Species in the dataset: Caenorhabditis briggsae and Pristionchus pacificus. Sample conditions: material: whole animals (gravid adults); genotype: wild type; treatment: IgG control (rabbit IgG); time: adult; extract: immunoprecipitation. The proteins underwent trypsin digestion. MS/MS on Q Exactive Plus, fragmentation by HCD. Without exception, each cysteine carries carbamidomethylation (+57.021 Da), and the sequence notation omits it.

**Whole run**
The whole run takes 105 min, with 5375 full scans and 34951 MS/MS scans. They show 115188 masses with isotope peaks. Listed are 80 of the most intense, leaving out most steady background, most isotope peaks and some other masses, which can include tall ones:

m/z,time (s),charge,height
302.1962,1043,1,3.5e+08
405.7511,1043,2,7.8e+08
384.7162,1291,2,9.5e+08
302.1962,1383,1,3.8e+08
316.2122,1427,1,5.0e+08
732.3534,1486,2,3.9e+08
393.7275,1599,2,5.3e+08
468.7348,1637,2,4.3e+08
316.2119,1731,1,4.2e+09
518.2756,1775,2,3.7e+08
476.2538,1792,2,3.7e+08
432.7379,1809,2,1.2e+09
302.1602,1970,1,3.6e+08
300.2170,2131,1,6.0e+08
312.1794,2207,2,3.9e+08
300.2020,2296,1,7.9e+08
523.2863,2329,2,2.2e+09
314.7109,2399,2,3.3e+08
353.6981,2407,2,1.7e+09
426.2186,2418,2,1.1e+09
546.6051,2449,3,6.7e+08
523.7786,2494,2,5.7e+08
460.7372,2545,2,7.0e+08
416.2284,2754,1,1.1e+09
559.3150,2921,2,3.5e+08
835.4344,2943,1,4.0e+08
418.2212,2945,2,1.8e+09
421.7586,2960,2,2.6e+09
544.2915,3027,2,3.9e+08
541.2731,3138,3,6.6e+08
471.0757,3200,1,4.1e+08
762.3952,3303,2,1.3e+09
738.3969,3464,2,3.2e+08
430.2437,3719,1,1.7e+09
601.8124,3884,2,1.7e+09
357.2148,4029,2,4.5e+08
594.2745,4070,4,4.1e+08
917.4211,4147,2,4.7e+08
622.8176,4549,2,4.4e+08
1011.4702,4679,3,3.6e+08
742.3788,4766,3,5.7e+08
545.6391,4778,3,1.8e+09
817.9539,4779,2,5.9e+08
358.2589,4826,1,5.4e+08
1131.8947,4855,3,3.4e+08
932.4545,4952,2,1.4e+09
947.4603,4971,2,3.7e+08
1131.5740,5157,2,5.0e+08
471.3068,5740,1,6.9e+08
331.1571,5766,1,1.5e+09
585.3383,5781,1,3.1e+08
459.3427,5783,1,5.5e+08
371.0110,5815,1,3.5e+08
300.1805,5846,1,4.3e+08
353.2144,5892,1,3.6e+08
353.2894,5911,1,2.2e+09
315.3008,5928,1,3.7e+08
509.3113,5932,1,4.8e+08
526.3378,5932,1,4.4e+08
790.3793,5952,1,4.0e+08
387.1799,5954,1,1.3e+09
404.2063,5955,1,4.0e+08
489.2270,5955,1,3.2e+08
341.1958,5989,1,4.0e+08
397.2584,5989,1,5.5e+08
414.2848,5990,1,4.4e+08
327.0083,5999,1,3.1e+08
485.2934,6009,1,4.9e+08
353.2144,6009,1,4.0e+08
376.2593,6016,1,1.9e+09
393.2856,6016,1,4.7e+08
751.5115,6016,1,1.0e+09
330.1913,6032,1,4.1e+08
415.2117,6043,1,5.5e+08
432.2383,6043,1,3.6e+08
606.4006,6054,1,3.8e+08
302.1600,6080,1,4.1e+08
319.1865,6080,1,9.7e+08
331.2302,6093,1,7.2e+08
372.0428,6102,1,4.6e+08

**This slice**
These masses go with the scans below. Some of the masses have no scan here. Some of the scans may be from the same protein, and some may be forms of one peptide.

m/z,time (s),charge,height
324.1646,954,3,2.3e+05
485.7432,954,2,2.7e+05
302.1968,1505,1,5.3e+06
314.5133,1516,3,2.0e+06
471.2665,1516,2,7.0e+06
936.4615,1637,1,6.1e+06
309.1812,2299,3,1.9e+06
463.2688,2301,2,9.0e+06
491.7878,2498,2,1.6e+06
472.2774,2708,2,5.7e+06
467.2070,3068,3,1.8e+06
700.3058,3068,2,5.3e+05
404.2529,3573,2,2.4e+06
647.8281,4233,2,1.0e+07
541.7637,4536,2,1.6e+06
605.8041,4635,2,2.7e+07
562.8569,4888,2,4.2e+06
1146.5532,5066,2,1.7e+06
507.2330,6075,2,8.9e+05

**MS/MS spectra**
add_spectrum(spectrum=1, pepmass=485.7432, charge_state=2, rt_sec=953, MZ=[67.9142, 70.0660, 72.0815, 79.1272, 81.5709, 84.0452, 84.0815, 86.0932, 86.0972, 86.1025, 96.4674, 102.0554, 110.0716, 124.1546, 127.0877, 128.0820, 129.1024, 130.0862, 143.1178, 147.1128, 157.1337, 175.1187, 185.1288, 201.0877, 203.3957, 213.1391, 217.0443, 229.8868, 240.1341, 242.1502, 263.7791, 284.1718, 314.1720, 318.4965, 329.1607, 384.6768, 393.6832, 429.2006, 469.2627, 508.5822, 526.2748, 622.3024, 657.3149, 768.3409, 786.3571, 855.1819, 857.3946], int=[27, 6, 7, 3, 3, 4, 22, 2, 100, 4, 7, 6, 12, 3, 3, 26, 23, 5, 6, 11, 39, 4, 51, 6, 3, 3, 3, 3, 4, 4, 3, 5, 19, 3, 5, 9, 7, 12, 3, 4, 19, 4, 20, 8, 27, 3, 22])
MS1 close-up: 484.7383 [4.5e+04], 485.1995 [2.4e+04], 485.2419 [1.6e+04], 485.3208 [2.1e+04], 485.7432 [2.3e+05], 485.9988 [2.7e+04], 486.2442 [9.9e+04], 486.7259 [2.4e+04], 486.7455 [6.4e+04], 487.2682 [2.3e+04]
Fragment ions: 147.1128 (y1) | 284.1718 (y2) | 526.2748 (y5) | 657.3149 (y6) | 329.1607 (y6^2) | 786.3571 (y7) | 393.6832 (y7^2) | 857.3946 (y8) | 429.2006 (y8^2) | 185.1288 (b2) | 314.1720 (b3) | 129.1024 (y1-H2O) | 130.0862 (y1-NH3) | 768.3409 (y7-H2O) | 384.6768 (y7-H2O^2) | 157.1337 (a2) | 201.0877 (internal AE) | 84.0452 (Imm-E-H2O) | 84.0815 (Imm-K-NH3) | 86.0972 (Imm-L/I) | 102.0554 (Imm-E) | 110.0716 (Imm-H)
Plausible peptides:
1. IAEMGANHK: almost certain
From: Plp-1 (WBGene00277132, A0A8R1YXJ2, Pristionchus pacificus)

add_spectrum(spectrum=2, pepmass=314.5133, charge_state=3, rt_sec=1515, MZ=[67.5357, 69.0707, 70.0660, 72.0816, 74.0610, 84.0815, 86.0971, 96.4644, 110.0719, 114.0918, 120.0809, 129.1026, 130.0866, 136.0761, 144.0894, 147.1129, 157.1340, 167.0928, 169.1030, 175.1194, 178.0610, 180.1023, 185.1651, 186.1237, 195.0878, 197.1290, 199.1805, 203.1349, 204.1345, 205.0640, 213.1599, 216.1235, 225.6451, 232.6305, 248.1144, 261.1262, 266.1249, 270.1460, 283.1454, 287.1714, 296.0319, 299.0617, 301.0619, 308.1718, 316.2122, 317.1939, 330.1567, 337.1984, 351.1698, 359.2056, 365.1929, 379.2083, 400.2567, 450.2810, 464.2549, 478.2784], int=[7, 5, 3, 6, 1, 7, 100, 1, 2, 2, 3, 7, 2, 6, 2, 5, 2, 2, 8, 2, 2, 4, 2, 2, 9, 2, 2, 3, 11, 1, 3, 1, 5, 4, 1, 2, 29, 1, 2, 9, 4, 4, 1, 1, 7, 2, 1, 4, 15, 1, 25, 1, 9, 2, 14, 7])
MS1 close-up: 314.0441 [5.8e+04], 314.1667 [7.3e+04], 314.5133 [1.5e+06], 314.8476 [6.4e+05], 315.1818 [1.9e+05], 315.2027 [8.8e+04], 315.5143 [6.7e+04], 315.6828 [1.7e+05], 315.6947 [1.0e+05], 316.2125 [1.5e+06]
Fragment ions: 147.1129 (y1) | 74.0610 (y1^2) | 204.1345 (y2) | 351.1698 (y3) | 464.2549 (y4) | 232.6305 (y4^2) | 195.0878 (b2) | 266.1249 (b3) | 365.1929 (b4) | 478.2784 (b5) | 129.1026 (y1-H2O) | 130.0866 (y1-NH3) | 186.1237 (y2-H2O) | 287.1714 (y3-CH4SO) | 400.2567 (y4-CH4SO) | 248.1144 (b3-H2O) | 167.0928 (a2) | 337.1984 (a4) | 450.2810 (a5) | 185.1651 (internal VI-CO) | 205.0640 (internal M(+15.99)G) | 213.1599 (internal VI) | 261.1262 (internal LM(+15.99)) | 308.1718 (internal HAV) | 72.0816 (Imm-V) | 84.0815 (Imm-K-NH3) | 86.0971 (Imm-L/I) | 110.0719 (Imm-H)
Plausible peptides:
1. GHAVILM(+15.99)GK: almost certain
From: Large ribosomal subunit protein uL10 (WBGene00112025, A0A8R1UDX0, Pristionchus pacificus)

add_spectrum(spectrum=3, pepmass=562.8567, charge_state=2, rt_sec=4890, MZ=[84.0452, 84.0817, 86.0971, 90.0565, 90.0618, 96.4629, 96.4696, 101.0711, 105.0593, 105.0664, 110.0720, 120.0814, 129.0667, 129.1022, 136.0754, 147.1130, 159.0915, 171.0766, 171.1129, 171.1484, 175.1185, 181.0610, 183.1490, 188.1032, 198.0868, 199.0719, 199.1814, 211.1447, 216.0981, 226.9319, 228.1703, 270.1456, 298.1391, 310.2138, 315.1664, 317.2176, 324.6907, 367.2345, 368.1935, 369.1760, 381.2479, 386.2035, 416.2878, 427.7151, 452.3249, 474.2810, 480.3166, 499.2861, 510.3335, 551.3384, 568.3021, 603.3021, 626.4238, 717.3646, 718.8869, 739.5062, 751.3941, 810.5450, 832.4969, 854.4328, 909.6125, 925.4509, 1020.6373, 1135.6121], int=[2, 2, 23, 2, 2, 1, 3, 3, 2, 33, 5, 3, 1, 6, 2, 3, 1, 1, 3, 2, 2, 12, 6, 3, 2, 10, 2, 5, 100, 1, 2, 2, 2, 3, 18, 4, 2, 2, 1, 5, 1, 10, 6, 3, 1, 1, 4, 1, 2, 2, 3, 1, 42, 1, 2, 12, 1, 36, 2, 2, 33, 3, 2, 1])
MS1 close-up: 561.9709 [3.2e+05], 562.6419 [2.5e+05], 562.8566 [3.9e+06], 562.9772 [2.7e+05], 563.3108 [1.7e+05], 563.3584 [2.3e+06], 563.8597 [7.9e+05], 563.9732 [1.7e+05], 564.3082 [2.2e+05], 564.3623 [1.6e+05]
Fragment ions: 147.1130 (y1) | 317.2176 (y3) | 416.2878 (y4) | 626.4238 (y6) | 739.5062 (y7) | 810.5450 (y8) | 909.6125 (y9) | 216.0981 (b2) | 315.1664 (b3) | 386.2035 (b4) | 499.2861 (b5) | 129.1022 (y1-H2O) | 1020.6373 (y10-NH3) | 198.0868 (b2-H2O) | 199.0719 (b2-NH3) | 298.1391 (b3-NH3) | 368.1935 (b4-H2O) | 369.1760 (b4-NH3) | 188.1032 (a2) | 171.1129 (internal VA) | 183.1490 (internal IP-CO) | 211.1447 (internal IP) | 310.2138 (internal PIV) | 367.2345 (internal PIVG) | 381.2479 (internal VAIP) | 480.3166 (internal PIVGL) | 84.0452 (Imm-Q-NH3) | 84.0817 (Imm-K-NH3) | 86.0971 (Imm-L/I) | 101.0711 (Imm-Q)
Plausible peptides:
1. SQVAIPIVGLK: almost certain
From: Plp-1 (WBGene00277132, A0A8R1YXJ2, Pristionchus pacificus)

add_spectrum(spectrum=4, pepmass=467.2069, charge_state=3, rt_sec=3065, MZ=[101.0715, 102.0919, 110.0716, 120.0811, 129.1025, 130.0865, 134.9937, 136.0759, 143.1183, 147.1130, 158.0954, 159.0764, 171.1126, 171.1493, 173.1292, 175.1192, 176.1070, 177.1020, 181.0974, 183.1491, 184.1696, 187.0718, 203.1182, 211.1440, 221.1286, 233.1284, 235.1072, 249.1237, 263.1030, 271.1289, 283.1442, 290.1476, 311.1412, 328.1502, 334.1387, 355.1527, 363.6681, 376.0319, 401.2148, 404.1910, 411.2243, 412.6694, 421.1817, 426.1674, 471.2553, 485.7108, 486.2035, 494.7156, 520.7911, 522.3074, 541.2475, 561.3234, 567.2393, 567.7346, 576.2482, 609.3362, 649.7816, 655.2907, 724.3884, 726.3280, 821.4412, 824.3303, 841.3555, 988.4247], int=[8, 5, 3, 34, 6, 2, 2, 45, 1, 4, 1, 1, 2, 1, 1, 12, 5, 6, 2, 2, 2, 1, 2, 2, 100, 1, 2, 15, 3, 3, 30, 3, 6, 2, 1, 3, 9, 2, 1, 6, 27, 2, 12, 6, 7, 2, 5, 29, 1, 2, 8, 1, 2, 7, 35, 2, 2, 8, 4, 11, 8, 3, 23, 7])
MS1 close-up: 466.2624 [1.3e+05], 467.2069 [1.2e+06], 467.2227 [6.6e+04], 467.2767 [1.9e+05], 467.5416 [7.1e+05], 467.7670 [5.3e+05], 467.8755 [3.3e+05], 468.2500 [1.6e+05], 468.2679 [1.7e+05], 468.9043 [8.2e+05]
Fragment ions: 175.1192 (y1) | 290.1476 (y2) | 404.1910 (y3) | 541.2475 (y4) | 271.1289 (y4^2) | 655.2907 (y5) | 328.1502 (y5^2) | 726.3280 (y6) | 363.6681 (y6^2) | 841.3555 (y7) | 421.1817 (y7^2) | 988.4247 (y8) | 494.7156 (y8^2) | 576.2482 (y9^2) | 649.7816 (y10^2) | 249.1237 (b2) | 158.0954 (y1-NH3) | 355.1527 (y6-NH3^2) | 824.3303 (y7-NH3) | 412.6694 (y7-NH3^2) | 485.7108 (y8-H2O^2) | 486.2035 (y8-NH3^2) | 567.2393 (y9-H2O^2) | 567.7346 (y9-NH3^2) | 221.1286 (a2) | 159.0764 (internal DA-CO) | 187.0718 (internal DA) | 235.1072 (internal FD-CO) | 263.1030 (internal FD) | 283.1442 (internal FY-CO) | 311.1412 (internal FY) | 334.1387 (internal FDA) | 426.1674 (internal YFD) | 110.0716 (Imm-H) | 120.0811 (Imm-F) | 136.0759 (Imm-Y)
Plausible peptides:
1. TFYFDANHNDR: almost certain
From: Plp-1 (WBGene00277132, A0A8R1YXJ2, Pristionchus pacificus)

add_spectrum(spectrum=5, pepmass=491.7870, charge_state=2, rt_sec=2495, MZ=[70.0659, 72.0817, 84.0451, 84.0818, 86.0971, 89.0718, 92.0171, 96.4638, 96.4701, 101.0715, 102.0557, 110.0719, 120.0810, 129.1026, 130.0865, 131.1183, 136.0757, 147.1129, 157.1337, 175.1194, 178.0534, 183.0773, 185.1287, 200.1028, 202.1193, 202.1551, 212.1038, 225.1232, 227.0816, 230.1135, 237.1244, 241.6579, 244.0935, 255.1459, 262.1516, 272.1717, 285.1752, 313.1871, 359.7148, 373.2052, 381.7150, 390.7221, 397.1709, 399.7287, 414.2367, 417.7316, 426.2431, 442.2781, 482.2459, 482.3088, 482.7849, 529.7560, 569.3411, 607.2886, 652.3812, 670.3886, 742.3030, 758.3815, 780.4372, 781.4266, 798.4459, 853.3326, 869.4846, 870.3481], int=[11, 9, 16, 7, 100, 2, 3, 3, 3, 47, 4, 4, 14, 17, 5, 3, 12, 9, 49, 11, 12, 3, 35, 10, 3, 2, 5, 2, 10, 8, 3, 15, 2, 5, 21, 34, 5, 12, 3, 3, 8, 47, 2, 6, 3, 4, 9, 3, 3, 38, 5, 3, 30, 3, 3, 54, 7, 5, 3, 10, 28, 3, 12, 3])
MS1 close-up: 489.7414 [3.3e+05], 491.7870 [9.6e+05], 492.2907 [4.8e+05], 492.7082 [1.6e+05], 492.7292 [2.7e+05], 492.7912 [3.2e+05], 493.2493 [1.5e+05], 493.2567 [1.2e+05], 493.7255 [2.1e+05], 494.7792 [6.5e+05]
Fragment ions: 175.1194 (y1) | 272.1717 (y2) | 482.3088 (y4) | 241.6579 (y4^2) | 569.3411 (y5) | 285.1752 (y5^2) | 670.3886 (y6) | 798.4459 (y7) | 399.7287 (y7^2) | 869.4846 (y8) | 185.1287 (b2) | 313.1871 (b3) | 414.2367 (b4) | 255.1459 (y2-NH3) | 652.3812 (y6-H2O) | 780.4372 (y7-H2O) | 781.4266 (y7-NH3) | 390.7221 (y7-H2O^2) | 426.2431 (y8-H2O^2) | 157.1337 (a2) | 482.7849 (parent-H2O^2) | 200.1028 (internal AQ) | 202.1193 (internal QT-CO) | 212.1038 (internal QT-H2O) | 230.1135 (internal QT) | 70.0659 (Imm-P) | 84.0451 (Imm-Q-NH3) | 86.0971 (Imm-L/I) | 101.0715 (Imm-Q)
Plausible peptides:
1. LAQTSPLPR: almost certain
From: Plp-1 (WBGene00277132, A0A8R1YXJ2, Pristionchus pacificus)

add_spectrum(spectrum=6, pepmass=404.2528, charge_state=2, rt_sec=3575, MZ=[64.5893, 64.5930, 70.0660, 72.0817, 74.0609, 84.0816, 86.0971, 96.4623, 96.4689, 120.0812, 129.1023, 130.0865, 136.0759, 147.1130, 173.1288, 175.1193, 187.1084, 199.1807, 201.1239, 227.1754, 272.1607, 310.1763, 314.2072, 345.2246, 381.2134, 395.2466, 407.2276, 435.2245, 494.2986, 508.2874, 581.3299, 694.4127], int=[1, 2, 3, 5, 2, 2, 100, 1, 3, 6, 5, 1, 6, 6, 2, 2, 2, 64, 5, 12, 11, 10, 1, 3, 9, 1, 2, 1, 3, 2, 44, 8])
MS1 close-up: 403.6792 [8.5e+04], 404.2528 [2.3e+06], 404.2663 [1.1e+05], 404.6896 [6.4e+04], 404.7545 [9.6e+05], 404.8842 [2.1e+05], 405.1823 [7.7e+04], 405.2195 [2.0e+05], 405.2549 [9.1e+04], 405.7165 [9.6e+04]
Fragment ions: 147.1130 (y1) | 310.1763 (y2) | 381.2134 (y3) | 494.2986 (y4) | 581.3299 (y5) | 694.4127 (y6) | 227.1754 (b2) | 314.2072 (b3) | 129.1023 (y1-H2O) | 130.0865 (y1-NH3) | 199.1807 (a2) | 395.2466 (parent-H2O^2) | 173.1288 (internal IS-CO) | 201.1239 (internal IS) | 272.1607 (internal SIA) | 435.2245 (internal SIAY) | 84.0816 (Imm-K-NH3) | 86.0971 (Imm-L/I) | 136.0759 (Imm-Y)
Plausible peptides:
1. LISIAYK: highly likely
From: Plp-1 (WBGene00277132, A0A8R1YXJ2, Pristionchus pacificus)

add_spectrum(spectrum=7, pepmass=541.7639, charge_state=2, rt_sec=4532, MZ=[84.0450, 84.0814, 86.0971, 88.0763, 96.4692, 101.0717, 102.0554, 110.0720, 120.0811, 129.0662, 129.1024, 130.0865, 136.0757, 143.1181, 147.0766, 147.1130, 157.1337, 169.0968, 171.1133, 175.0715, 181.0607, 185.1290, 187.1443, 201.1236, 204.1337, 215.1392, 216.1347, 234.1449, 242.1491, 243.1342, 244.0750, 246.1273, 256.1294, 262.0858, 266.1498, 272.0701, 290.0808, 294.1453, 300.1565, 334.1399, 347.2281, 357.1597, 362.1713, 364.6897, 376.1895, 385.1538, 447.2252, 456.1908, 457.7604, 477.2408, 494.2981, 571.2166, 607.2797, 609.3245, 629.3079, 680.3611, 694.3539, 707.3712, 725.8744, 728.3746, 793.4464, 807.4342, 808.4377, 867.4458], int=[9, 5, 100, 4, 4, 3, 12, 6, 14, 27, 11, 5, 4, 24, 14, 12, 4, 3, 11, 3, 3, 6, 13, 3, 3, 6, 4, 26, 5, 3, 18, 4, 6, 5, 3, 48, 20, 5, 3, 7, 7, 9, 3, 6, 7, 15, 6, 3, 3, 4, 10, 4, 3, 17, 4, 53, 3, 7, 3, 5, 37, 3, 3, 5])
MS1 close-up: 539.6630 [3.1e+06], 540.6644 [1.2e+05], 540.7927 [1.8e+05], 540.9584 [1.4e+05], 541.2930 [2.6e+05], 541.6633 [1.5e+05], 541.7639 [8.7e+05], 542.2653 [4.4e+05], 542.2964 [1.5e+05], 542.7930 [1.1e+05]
Fragment ions: 147.1130 (y1) | 234.1449 (y2) | 347.2281 (y3) | 494.2981 (y4) | 609.3245 (y5) | 680.3611 (y6) | 793.4464 (y7) | 477.2408 (y8^2) | 290.0808 (b2) | 129.1024 (y1-H2O) | 130.0865 (y1-NH3) | 216.1347 (y2-H2O) | 272.0701 (b2-H2O) | 385.1538 (b3-H2O) | 456.1908 (b4-H2O) | 571.2166 (b5-H2O) | 102.0554 (a1) | 262.0858 (a2) | 157.1337 (internal IA-CO) | 185.1290 (internal IA) | 201.1236 (internal IS) | 300.1565 (internal IAD) | 334.1399 (internal ADF) | 376.1895 (internal DFI) | 447.2252 (internal IADF) | 84.0450 (Imm-E-H2O) | 84.0814 (Imm-K-NH3) | 86.0971 (Imm-L/I) | 120.0811 (Imm-F)
Plausible peptides:
1. ECIADFISK: almost certain
From: Plp-1 (WBGene00277132, A0A8R1YXJ2, Pristionchus pacificus)

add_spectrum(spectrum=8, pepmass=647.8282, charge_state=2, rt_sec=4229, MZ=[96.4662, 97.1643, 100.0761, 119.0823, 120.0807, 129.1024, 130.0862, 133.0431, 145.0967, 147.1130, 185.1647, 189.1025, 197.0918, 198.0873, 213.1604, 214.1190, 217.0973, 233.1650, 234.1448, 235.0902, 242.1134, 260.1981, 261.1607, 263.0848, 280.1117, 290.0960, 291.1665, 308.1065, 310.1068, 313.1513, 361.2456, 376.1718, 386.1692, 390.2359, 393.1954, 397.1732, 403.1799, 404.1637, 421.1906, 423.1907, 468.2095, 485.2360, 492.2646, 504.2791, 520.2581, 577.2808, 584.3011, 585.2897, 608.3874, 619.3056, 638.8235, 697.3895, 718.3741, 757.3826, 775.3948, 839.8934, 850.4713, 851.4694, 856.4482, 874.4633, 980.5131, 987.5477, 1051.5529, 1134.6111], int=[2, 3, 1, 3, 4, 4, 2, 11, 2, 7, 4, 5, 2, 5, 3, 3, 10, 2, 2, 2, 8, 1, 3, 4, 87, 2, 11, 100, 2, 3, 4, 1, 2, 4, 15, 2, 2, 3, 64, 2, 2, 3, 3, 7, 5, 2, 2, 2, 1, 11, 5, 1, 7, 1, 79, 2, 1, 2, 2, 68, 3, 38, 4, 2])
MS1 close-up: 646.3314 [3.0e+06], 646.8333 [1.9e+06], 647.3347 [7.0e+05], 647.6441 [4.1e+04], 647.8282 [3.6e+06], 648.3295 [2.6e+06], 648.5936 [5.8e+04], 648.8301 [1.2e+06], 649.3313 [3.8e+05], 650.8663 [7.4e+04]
Fragment ions: 147.1130 (y1) | 234.1448 (y2) | 291.1665 (y3) | 390.2359 (y4) | 504.2791 (y5) | 619.3056 (y6) | 718.3741 (y7) | 775.3948 (y8) | 874.4633 (y9) | 987.5477 (y10) | 1134.6111 (y11) | 308.1065 (b2) | 421.1906 (b3) | 520.2581 (b4) | 577.2808 (b5) | 129.1024 (y1-H2O) | 130.0862 (y1-NH3) | 757.3826 (y8-H2O) | 856.4482 (y9-H2O) | 290.0960 (b2-H2O) | 403.1799 (b3-H2O) | 133.0431 (a1) | 280.1117 (a2) | 393.1954 (a3) | 492.2646 (a4) | 638.8235 (parent-H2O^2) | 185.1647 (internal IV-CO) | 213.1604 (internal IV) | 214.1190 (internal NV) | 233.1650 (internal FI-CO) | 261.1607 (internal FI) | 386.1692 (internal GVDN) | 120.0807 (Imm-F)
Plausible peptides:
1. CFIVGVDNVGSK: almost certain
From: Large ribosomal subunit protein uL10 (WBGene00112025, A0A8R1UDX0, Pristionchus pacificus)

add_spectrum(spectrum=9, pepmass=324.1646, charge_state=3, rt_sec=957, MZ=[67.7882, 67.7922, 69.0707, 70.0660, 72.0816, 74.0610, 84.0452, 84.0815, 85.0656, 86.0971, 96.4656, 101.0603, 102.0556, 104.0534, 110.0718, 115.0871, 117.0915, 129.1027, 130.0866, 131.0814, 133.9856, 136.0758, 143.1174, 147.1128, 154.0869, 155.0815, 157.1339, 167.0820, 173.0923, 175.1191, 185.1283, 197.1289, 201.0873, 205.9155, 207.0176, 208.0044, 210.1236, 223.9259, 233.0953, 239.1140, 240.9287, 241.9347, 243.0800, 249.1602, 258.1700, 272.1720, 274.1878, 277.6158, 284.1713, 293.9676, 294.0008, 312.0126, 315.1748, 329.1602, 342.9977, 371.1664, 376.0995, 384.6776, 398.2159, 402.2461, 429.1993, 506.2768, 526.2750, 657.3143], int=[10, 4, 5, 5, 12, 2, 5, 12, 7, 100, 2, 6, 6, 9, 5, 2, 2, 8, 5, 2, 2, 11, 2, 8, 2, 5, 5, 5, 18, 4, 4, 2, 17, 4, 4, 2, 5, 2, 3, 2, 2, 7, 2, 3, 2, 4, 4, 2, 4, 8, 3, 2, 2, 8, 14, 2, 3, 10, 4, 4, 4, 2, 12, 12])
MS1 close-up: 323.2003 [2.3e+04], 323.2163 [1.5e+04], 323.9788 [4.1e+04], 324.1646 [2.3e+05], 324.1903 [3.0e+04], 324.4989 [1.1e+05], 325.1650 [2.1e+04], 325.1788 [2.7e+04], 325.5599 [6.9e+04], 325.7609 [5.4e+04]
Same neutral mass as scan 1, at another charge and at about the same time. Recurring here: that scan's b2, y1, y2, y5, y6, y6^2 and y8^2.
Fragment ions: 147.1128 (y1) | 74.0610 (y1^2) | 284.1713 (y2) | 398.2159 (y3) | 526.2750 (y5) | 657.3143 (y6) | 329.1602 (y6^2) | 429.1993 (y8^2) | 185.1283 (b2) | 129.1027 (y1-H2O) | 130.0866 (y1-NH3) | 384.6776 (y7-H2O^2) | 157.1339 (a2) | 173.0923 (internal AE-CO) | 201.0873 (internal AE) | 84.0452 (Imm-E-H2O) | 84.0815 (Imm-K-NH3) | 86.0971 (Imm-L/I) | 102.0556 (Imm-E) | 104.0534 (Imm-M) | 110.0718 (Imm-H)
Plausible peptides:
1. IAEMGANHK: almost certain
From: Plp-1 (WBGene00277132, A0A8R1YXJ2, Pristionchus pacificus)

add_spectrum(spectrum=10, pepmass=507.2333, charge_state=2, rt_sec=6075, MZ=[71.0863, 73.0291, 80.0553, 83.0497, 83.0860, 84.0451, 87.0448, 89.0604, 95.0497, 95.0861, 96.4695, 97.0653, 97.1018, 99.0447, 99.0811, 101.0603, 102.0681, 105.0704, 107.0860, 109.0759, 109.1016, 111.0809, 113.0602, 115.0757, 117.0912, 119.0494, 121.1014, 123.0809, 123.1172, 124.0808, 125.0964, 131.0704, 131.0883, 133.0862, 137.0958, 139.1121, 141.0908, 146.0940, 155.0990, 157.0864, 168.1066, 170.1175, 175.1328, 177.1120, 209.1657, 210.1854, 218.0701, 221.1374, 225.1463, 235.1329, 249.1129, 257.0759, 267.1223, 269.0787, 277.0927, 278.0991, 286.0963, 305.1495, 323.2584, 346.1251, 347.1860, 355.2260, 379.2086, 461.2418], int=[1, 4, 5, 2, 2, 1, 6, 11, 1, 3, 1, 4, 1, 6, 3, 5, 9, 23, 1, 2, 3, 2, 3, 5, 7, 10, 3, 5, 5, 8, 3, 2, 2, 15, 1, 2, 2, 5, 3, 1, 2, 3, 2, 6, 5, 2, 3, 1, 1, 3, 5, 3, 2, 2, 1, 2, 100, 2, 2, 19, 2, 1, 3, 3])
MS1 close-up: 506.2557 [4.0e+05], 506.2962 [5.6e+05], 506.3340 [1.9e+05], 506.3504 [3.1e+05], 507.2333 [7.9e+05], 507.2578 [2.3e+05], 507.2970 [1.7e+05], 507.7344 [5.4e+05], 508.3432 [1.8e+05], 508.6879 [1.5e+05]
Fragment ions: nothing assigned
Plausible peptides: unidentified

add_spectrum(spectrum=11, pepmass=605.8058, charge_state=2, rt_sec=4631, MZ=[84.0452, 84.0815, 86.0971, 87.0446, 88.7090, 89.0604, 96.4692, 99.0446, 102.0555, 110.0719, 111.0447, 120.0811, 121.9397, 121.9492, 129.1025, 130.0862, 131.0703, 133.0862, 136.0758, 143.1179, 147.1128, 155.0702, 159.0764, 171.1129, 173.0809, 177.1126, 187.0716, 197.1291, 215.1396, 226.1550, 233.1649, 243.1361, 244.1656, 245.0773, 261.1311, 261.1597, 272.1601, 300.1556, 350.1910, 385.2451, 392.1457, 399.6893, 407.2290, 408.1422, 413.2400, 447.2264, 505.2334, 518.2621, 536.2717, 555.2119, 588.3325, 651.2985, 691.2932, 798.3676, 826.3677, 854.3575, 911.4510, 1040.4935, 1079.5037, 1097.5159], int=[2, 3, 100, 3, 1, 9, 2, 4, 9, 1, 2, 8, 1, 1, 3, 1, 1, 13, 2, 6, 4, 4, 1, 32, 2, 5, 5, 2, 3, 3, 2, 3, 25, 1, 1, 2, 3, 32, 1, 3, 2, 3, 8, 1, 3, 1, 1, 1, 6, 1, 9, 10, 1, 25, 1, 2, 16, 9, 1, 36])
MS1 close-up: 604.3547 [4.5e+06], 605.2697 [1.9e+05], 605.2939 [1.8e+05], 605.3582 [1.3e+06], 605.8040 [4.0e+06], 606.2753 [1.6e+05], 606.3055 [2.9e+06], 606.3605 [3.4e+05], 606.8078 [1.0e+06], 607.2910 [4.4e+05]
Fragment ions: 147.1128 (y1) | 244.1656 (y2) | 407.2290 (y3) | 536.2717 (y4) | 651.2985 (y5) | 798.3676 (y6) | 399.6893 (y6^2) | 911.4510 (y7) | 1040.4935 (y8) | 1097.5159 (y9) | 171.1129 (b2) | 300.1556 (b3) | 413.2400 (b4) | 129.1025 (y1-H2O) | 130.0862 (y1-NH3) | 226.1550 (y2-H2O) | 518.2621 (y4-H2O) | 447.2264 (y7-H2O^2) | 1079.5037 (y9-H2O) | 143.1179 (a2) | 272.1601 (a3) | 385.2451 (a4) | 159.0764 (internal GE-CO) | 187.0716 (internal GE) | 215.1396 (internal EL-CO) | 233.1649 (internal LF-CO) | 243.1361 (internal EL) | 245.0773 (internal DE) | 261.1597 (internal LF) | 392.1457 (internal FDE) | 408.1422 (internal DEY) | 505.2334 (internal ELFD) | 555.2119 (internal FDEY) | 84.0452 (Imm-E-H2O) | 84.0815 (Imm-K-NH3) | 86.0971 (Imm-L/I) | 102.0555 (Imm-E) | 120.0811 (Imm-F) | 136.0758 (Imm-Y)
Plausible peptides:
1. IGELFDEYPK: almost certain
From: Large ribosomal subunit protein uL10 (WBGene00112025, A0A8R1UDX0, Pristionchus pacificus)

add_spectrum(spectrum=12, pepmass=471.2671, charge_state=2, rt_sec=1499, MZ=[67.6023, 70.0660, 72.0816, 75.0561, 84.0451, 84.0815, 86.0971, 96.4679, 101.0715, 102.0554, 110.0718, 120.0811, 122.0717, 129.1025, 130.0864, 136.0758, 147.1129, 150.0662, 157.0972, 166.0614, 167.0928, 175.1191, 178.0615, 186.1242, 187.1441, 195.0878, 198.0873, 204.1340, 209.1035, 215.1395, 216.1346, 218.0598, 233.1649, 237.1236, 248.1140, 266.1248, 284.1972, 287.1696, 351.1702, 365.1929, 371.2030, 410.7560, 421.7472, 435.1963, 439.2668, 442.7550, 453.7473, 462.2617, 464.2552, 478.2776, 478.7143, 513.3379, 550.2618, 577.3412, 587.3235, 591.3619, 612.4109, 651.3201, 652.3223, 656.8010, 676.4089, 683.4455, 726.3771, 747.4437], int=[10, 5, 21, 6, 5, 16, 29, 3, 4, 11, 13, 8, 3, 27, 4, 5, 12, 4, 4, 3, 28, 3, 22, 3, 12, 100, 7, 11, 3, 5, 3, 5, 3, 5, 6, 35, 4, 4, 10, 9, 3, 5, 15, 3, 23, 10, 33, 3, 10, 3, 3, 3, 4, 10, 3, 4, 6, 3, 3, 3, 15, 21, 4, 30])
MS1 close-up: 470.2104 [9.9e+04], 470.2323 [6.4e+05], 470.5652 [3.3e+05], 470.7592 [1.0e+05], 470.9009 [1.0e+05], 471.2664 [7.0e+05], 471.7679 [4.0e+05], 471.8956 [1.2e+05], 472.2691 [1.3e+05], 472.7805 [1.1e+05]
Same neutral mass as scan 2, in a different charge state and at about the same time. Shared peaks include scan 2's b2, b3, b4, b5, y1, y2, y3 and y4.
Fragment ions: 147.1129 (y1) | 204.1340 (y2) | 351.1702 (y3) | 464.2552 (y4) | 577.3412 (y5) | 676.4089 (y6) | 747.4437 (y7) | 442.7550 (y8^2) | 195.0878 (b2) | 266.1248 (b3) | 365.1929 (b4) | 478.2776 (b5) | 591.3619 (b6) | 129.1025 (y1-H2O) | 130.0864 (y1-NH3) | 186.1242 (y2-H2O) | 287.1696 (y3-CH4SO) | 513.3379 (y5-CH4SO) | 612.4109 (y6-CH4SO) | 683.4455 (y7-CH4SO) | 410.7560 (y8-CH4SO^2) | 248.1140 (b3-H2O) | 167.0928 (a2) | 439.2668 (parent-CH4SO^2) | 462.2617 (parent-H2O^2) | 209.1035 (internal HA) | 284.1972 (internal AVI) | 72.0816 (Imm-V) | 84.0815 (Imm-K-NH3) | 86.0971 (Imm-L/I) | 110.0718 (Imm-H)
Plausible peptides:
1. GHAVILM(+15.99)GK: almost certain
From: Large ribosomal subunit protein uL10 (WBGene00112025, A0A8R1UDX0, Pristionchus pacificus)

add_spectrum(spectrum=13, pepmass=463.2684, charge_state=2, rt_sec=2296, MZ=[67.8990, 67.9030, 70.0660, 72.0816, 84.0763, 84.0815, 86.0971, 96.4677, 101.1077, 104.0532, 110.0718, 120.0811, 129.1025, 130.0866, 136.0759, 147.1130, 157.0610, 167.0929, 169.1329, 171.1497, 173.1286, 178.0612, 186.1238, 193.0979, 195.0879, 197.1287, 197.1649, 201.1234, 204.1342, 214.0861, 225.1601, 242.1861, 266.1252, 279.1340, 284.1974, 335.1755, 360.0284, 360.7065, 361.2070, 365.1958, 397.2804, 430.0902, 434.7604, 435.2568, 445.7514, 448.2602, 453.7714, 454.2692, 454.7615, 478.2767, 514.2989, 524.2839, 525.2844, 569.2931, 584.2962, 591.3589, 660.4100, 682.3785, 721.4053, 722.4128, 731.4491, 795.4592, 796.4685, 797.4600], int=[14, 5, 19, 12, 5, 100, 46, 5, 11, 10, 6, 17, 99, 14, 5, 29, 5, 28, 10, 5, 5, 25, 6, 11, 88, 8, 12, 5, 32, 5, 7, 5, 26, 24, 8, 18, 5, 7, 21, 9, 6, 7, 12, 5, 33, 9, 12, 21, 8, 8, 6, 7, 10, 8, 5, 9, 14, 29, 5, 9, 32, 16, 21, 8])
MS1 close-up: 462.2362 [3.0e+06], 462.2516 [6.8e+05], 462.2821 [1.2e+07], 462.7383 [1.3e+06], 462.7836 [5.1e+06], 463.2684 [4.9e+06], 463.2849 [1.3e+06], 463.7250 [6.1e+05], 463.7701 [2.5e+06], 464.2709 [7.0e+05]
Compared with scan 2, this peptide measures about 16.00 Da lighter. Recurring here: that scan's b2, b3, b4, b5, y1 and y2. Moved by the same mass: that scan's y3 to 335.1755, y4 to 448.2602.
Fragment ions: 147.1130 (y1) | 204.1342 (y2) | 335.1755 (y3) | 448.2602 (y4) | 660.4100 (y6) | 731.4491 (y7) | 434.7604 (y8^2) | 195.0879 (b2) | 266.1252 (b3) | 365.1958 (b4) | 478.2767 (b5) | 591.3589 (b6) | 129.1025 (y1-H2O) | 130.0866 (y1-NH3) | 186.1238 (y2-H2O) | 167.0929 (a2) | 454.2692 (parent-H2O^2) | 454.7615 (parent-NH3^2) | 284.1974 (internal AVI) | 397.2804 (internal AVIL) | 72.0816 (Imm-V) | 84.0815 (Imm-K-NH3) | 86.0971 (Imm-L/I) | 101.1077 (Imm-K) | 104.0532 (Imm-M) | 110.0718 (Imm-H)
Plausible peptides:
1. GHAVILMGK: almost certain
From: Large ribosomal subunit protein uL10 (WBGene00112025, A0A8R1UDX0, Pristionchus pacificus)

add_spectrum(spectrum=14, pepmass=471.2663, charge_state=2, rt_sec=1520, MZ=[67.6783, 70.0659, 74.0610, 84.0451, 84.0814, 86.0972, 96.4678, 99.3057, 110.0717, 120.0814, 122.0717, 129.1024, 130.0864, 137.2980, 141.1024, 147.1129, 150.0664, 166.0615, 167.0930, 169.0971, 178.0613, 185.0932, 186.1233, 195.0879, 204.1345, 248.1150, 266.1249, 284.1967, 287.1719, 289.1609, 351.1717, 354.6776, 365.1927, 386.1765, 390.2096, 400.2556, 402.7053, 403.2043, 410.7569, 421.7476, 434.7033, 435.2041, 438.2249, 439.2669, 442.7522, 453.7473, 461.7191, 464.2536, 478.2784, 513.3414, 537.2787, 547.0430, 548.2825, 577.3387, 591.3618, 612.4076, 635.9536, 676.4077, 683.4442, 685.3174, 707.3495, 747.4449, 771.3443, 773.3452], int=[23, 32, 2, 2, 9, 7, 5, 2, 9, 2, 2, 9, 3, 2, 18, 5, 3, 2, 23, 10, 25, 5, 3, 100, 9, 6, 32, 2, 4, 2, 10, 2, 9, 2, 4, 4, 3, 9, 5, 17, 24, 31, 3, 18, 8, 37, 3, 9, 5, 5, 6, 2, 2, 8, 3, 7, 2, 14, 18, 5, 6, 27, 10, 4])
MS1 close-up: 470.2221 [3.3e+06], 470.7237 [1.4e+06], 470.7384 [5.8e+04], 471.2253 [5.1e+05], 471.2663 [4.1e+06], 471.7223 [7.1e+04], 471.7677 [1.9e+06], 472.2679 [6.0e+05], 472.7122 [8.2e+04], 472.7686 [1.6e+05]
Same neutral mass as scan 2, at another charge and at about the same time. Shared peaks include scan 2's b2, b3, b4, b5, y1, y2, y3 and y4.
Fragment ions: 147.1129 (y1) | 204.1345 (y2) | 351.1717 (y3) | 464.2536 (y4) | 577.3387 (y5) | 676.4077 (y6) | 747.4449 (y7) | 442.7522 (y8^2) | 195.0879 (b2) | 266.1249 (b3) | 365.1927 (b4) | 478.2784 (b5) | 591.3618 (b6) | 129.1024 (y1-H2O) | 130.0864 (y1-NH3) | 186.1233 (y2-H2O) | 287.1719 (y3-CH4SO) | 400.2556 (y4-CH4SO) | 513.3414 (y5-CH4SO) | 612.4076 (y6-CH4SO) | 683.4442 (y7-CH4SO) | 410.7569 (y8-CH4SO^2) | 248.1150 (b3-H2O) | 167.0930 (a2) | 439.2669 (parent-CH4SO^2) | 284.1967 (internal AVI) | 84.0814 (Imm-K-NH3) | 86.0972 (Imm-L/I) | 110.0717 (Imm-H)
Plausible peptides:
1. GHAVILM(+15.99)GK: almost certain
From: Large ribosomal subunit protein uL10 (WBGene00112025, A0A8R1UDX0, Pristionchus pacificus)

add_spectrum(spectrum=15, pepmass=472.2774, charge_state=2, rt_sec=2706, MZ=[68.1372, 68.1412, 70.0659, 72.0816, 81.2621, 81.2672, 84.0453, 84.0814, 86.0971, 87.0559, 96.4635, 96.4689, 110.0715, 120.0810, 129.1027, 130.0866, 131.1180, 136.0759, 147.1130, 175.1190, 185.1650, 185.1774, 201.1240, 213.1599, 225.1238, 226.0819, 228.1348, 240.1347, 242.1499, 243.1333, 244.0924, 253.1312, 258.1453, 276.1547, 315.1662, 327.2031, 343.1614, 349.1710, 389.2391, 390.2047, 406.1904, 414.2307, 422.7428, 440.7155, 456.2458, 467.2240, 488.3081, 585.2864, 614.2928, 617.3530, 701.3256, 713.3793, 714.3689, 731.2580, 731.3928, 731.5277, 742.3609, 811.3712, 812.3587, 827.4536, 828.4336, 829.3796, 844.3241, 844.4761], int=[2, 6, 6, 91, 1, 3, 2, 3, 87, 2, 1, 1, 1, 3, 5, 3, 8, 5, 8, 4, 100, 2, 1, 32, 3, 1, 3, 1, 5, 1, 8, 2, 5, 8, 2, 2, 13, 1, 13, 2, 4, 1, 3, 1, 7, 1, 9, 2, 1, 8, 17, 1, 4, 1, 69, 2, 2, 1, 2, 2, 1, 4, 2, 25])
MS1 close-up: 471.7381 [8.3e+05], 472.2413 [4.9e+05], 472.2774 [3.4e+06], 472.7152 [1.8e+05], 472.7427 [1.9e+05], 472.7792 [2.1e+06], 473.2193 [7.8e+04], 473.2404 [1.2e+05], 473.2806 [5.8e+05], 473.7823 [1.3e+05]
Fragment ions: 147.1130 (y1) | 276.1547 (y2) | 389.2391 (y3) | 488.3081 (y4) | 617.3530 (y5) | 731.3928 (y6) | 844.4761 (y7) | 422.7428 (y7^2) | 213.1599 (b2) | 327.2031 (b3) | 456.2458 (b4) | 129.1027 (y1-H2O) | 130.0866 (y1-NH3) | 258.1453 (y2-H2O) | 713.3793 (y6-H2O) | 714.3689 (y6-NH3) | 827.4536 (y7-NH3) | 414.2307 (y7-NH3^2) | 185.1650 (a2) | 225.1238 (internal IE-H2O) | 226.0819 (internal NE-H2O) | 228.1348 (internal LN) | 243.1333 (internal IE) | 244.0924 (internal NE) | 343.1614 (internal NEV) | 72.0816 (Imm-V) | 84.0453 (Imm-E-H2O) | 84.0814 (Imm-K-NH3) | 86.0971 (Imm-L/I) | 87.0559 (Imm-N)
Plausible peptides:
1. VLNEVIEK: almost certain
From: Plp-1 (WBGene00277132, A0A8R1YXJ2, Pristionchus pacificus)

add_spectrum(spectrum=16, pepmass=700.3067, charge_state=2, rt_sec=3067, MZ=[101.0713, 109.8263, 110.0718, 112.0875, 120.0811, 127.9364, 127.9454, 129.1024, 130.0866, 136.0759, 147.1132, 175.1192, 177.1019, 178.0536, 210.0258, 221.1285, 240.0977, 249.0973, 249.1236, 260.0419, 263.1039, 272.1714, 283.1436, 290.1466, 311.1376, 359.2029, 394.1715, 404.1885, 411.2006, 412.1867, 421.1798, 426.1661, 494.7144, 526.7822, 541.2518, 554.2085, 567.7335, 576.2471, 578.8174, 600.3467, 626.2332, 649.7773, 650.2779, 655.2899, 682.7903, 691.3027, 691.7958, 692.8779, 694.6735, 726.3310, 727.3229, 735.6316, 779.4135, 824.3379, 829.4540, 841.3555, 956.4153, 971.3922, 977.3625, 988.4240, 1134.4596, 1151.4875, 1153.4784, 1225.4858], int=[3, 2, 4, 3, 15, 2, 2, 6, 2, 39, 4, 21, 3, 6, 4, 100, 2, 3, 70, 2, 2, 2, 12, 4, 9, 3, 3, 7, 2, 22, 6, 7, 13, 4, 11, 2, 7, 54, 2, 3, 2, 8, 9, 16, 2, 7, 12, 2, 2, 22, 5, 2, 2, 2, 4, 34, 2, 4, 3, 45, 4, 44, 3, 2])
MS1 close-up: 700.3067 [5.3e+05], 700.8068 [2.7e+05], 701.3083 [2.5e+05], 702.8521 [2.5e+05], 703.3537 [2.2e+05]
The same neutral mass as scan 4, at another charge and at about the same time. The peaks in common include that scan's y5, y6, y7, y7^2, y8, y8^2, y9^2 and y10^2.
Fragment ions: 175.1192 (y1) | 290.1466 (y2) | 404.1885 (y3) | 541.2518 (y4) | 655.2899 (y5) | 726.3310 (y6) | 841.3555 (y7) | 421.1798 (y7^2) | 988.4240 (y8) | 494.7144 (y8^2) | 1151.4875 (y9) | 576.2471 (y9^2) | 649.7773 (y10^2) | 249.1236 (b2) | 412.1867 (b3) | 1225.4858 (b10) | 824.3379 (y7-NH3) | 971.3922 (y8-NH3) | 1134.4596 (y9-NH3) | 567.7335 (y9-NH3^2) | 394.1715 (b3-H2O) | 221.1285 (a2) | 691.3027 (parent-H2O^2) | 691.7958 (parent-NH3^2) | 263.1039 (internal FD) | 283.1436 (internal FY-CO) | 311.1376 (internal FY) | 426.1661 (internal YFD) | 110.0718 (Imm-H) | 112.0875 (Imm-R-NH3) | 120.0811 (Imm-F) | 136.0759 (Imm-Y) | 650.2779 (y10^2 M+1)
Plausible peptides:
1. TFYFDANHNDR: almost certain
From: Plp-1 (WBGene00277132, A0A8R1YXJ2, Pristionchus pacificus)

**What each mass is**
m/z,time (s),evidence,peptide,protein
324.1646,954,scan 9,IAEMGANHK,Plp-1 (A0A8R1YXJ2)
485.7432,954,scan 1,IAEMGANHK,Plp-1 (A0A8R1YXJ2)
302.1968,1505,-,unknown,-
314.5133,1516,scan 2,GHAVILM(+15.99)GK,Large ribosomal subunit protein uL10 (A0A8R1UDX0)
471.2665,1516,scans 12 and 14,GHAVILM(+15.99)GK,Large ribosomal subunit protein uL10 (A0A8R1UDX0)
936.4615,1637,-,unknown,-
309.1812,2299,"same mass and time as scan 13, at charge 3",GHAVILMGK,Large ribosomal subunit protein uL10 (A0A8R1UDX0)
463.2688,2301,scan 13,GHAVILMGK,Large ribosomal subunit protein uL10 (A0A8R1UDX0)
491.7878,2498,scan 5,LAQTSPLPR,Plp-1 (A0A8R1YXJ2)
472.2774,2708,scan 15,VLNEVIEK,Plp-1 (A0A8R1YXJ2)
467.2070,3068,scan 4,TFYFDANHNDR,Plp-1 (A0A8R1YXJ2)
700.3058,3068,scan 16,TFYFDANHNDR,Plp-1 (A0A8R1YXJ2)
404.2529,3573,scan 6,LISIAYK,Plp-1 (A0A8R1YXJ2)
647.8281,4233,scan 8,CFIVGVDNVGSK,Large ribosomal subunit protein uL10 (A0A8R1UDX0)
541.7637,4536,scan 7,ECIADFISK,Plp-1 (A0A8R1YXJ2)
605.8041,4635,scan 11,IGELFDEYPK,Large ribosomal subunit protein uL10 (A0A8R1UDX0)
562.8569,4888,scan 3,SQVAIPIVGLK,Plp-1 (A0A8R1YXJ2)
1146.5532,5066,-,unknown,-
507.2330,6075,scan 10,unknown,-

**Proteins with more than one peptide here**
- Scans 1, 3, 4, 5, 6, 7, 9, 15 and 16: 7 peptides of Plp-1 (WBGene00277132, A0A8R1YXJ2, Pristionchus pacificus). These scans cover residues 24-30, 47-55, 121-129, 133-143, 147-155, 180-190 and 222-229 of its 239 residues.
- Scans 2, 8, 11, 12, 13 and 14: 3 peptides of Large ribosomal subunit protein uL10 (WBGene00112025, A0A8R1UDX0, Pristionchus pacificus). These scans cover residues 84-105 and 116-124 of its 556 residues.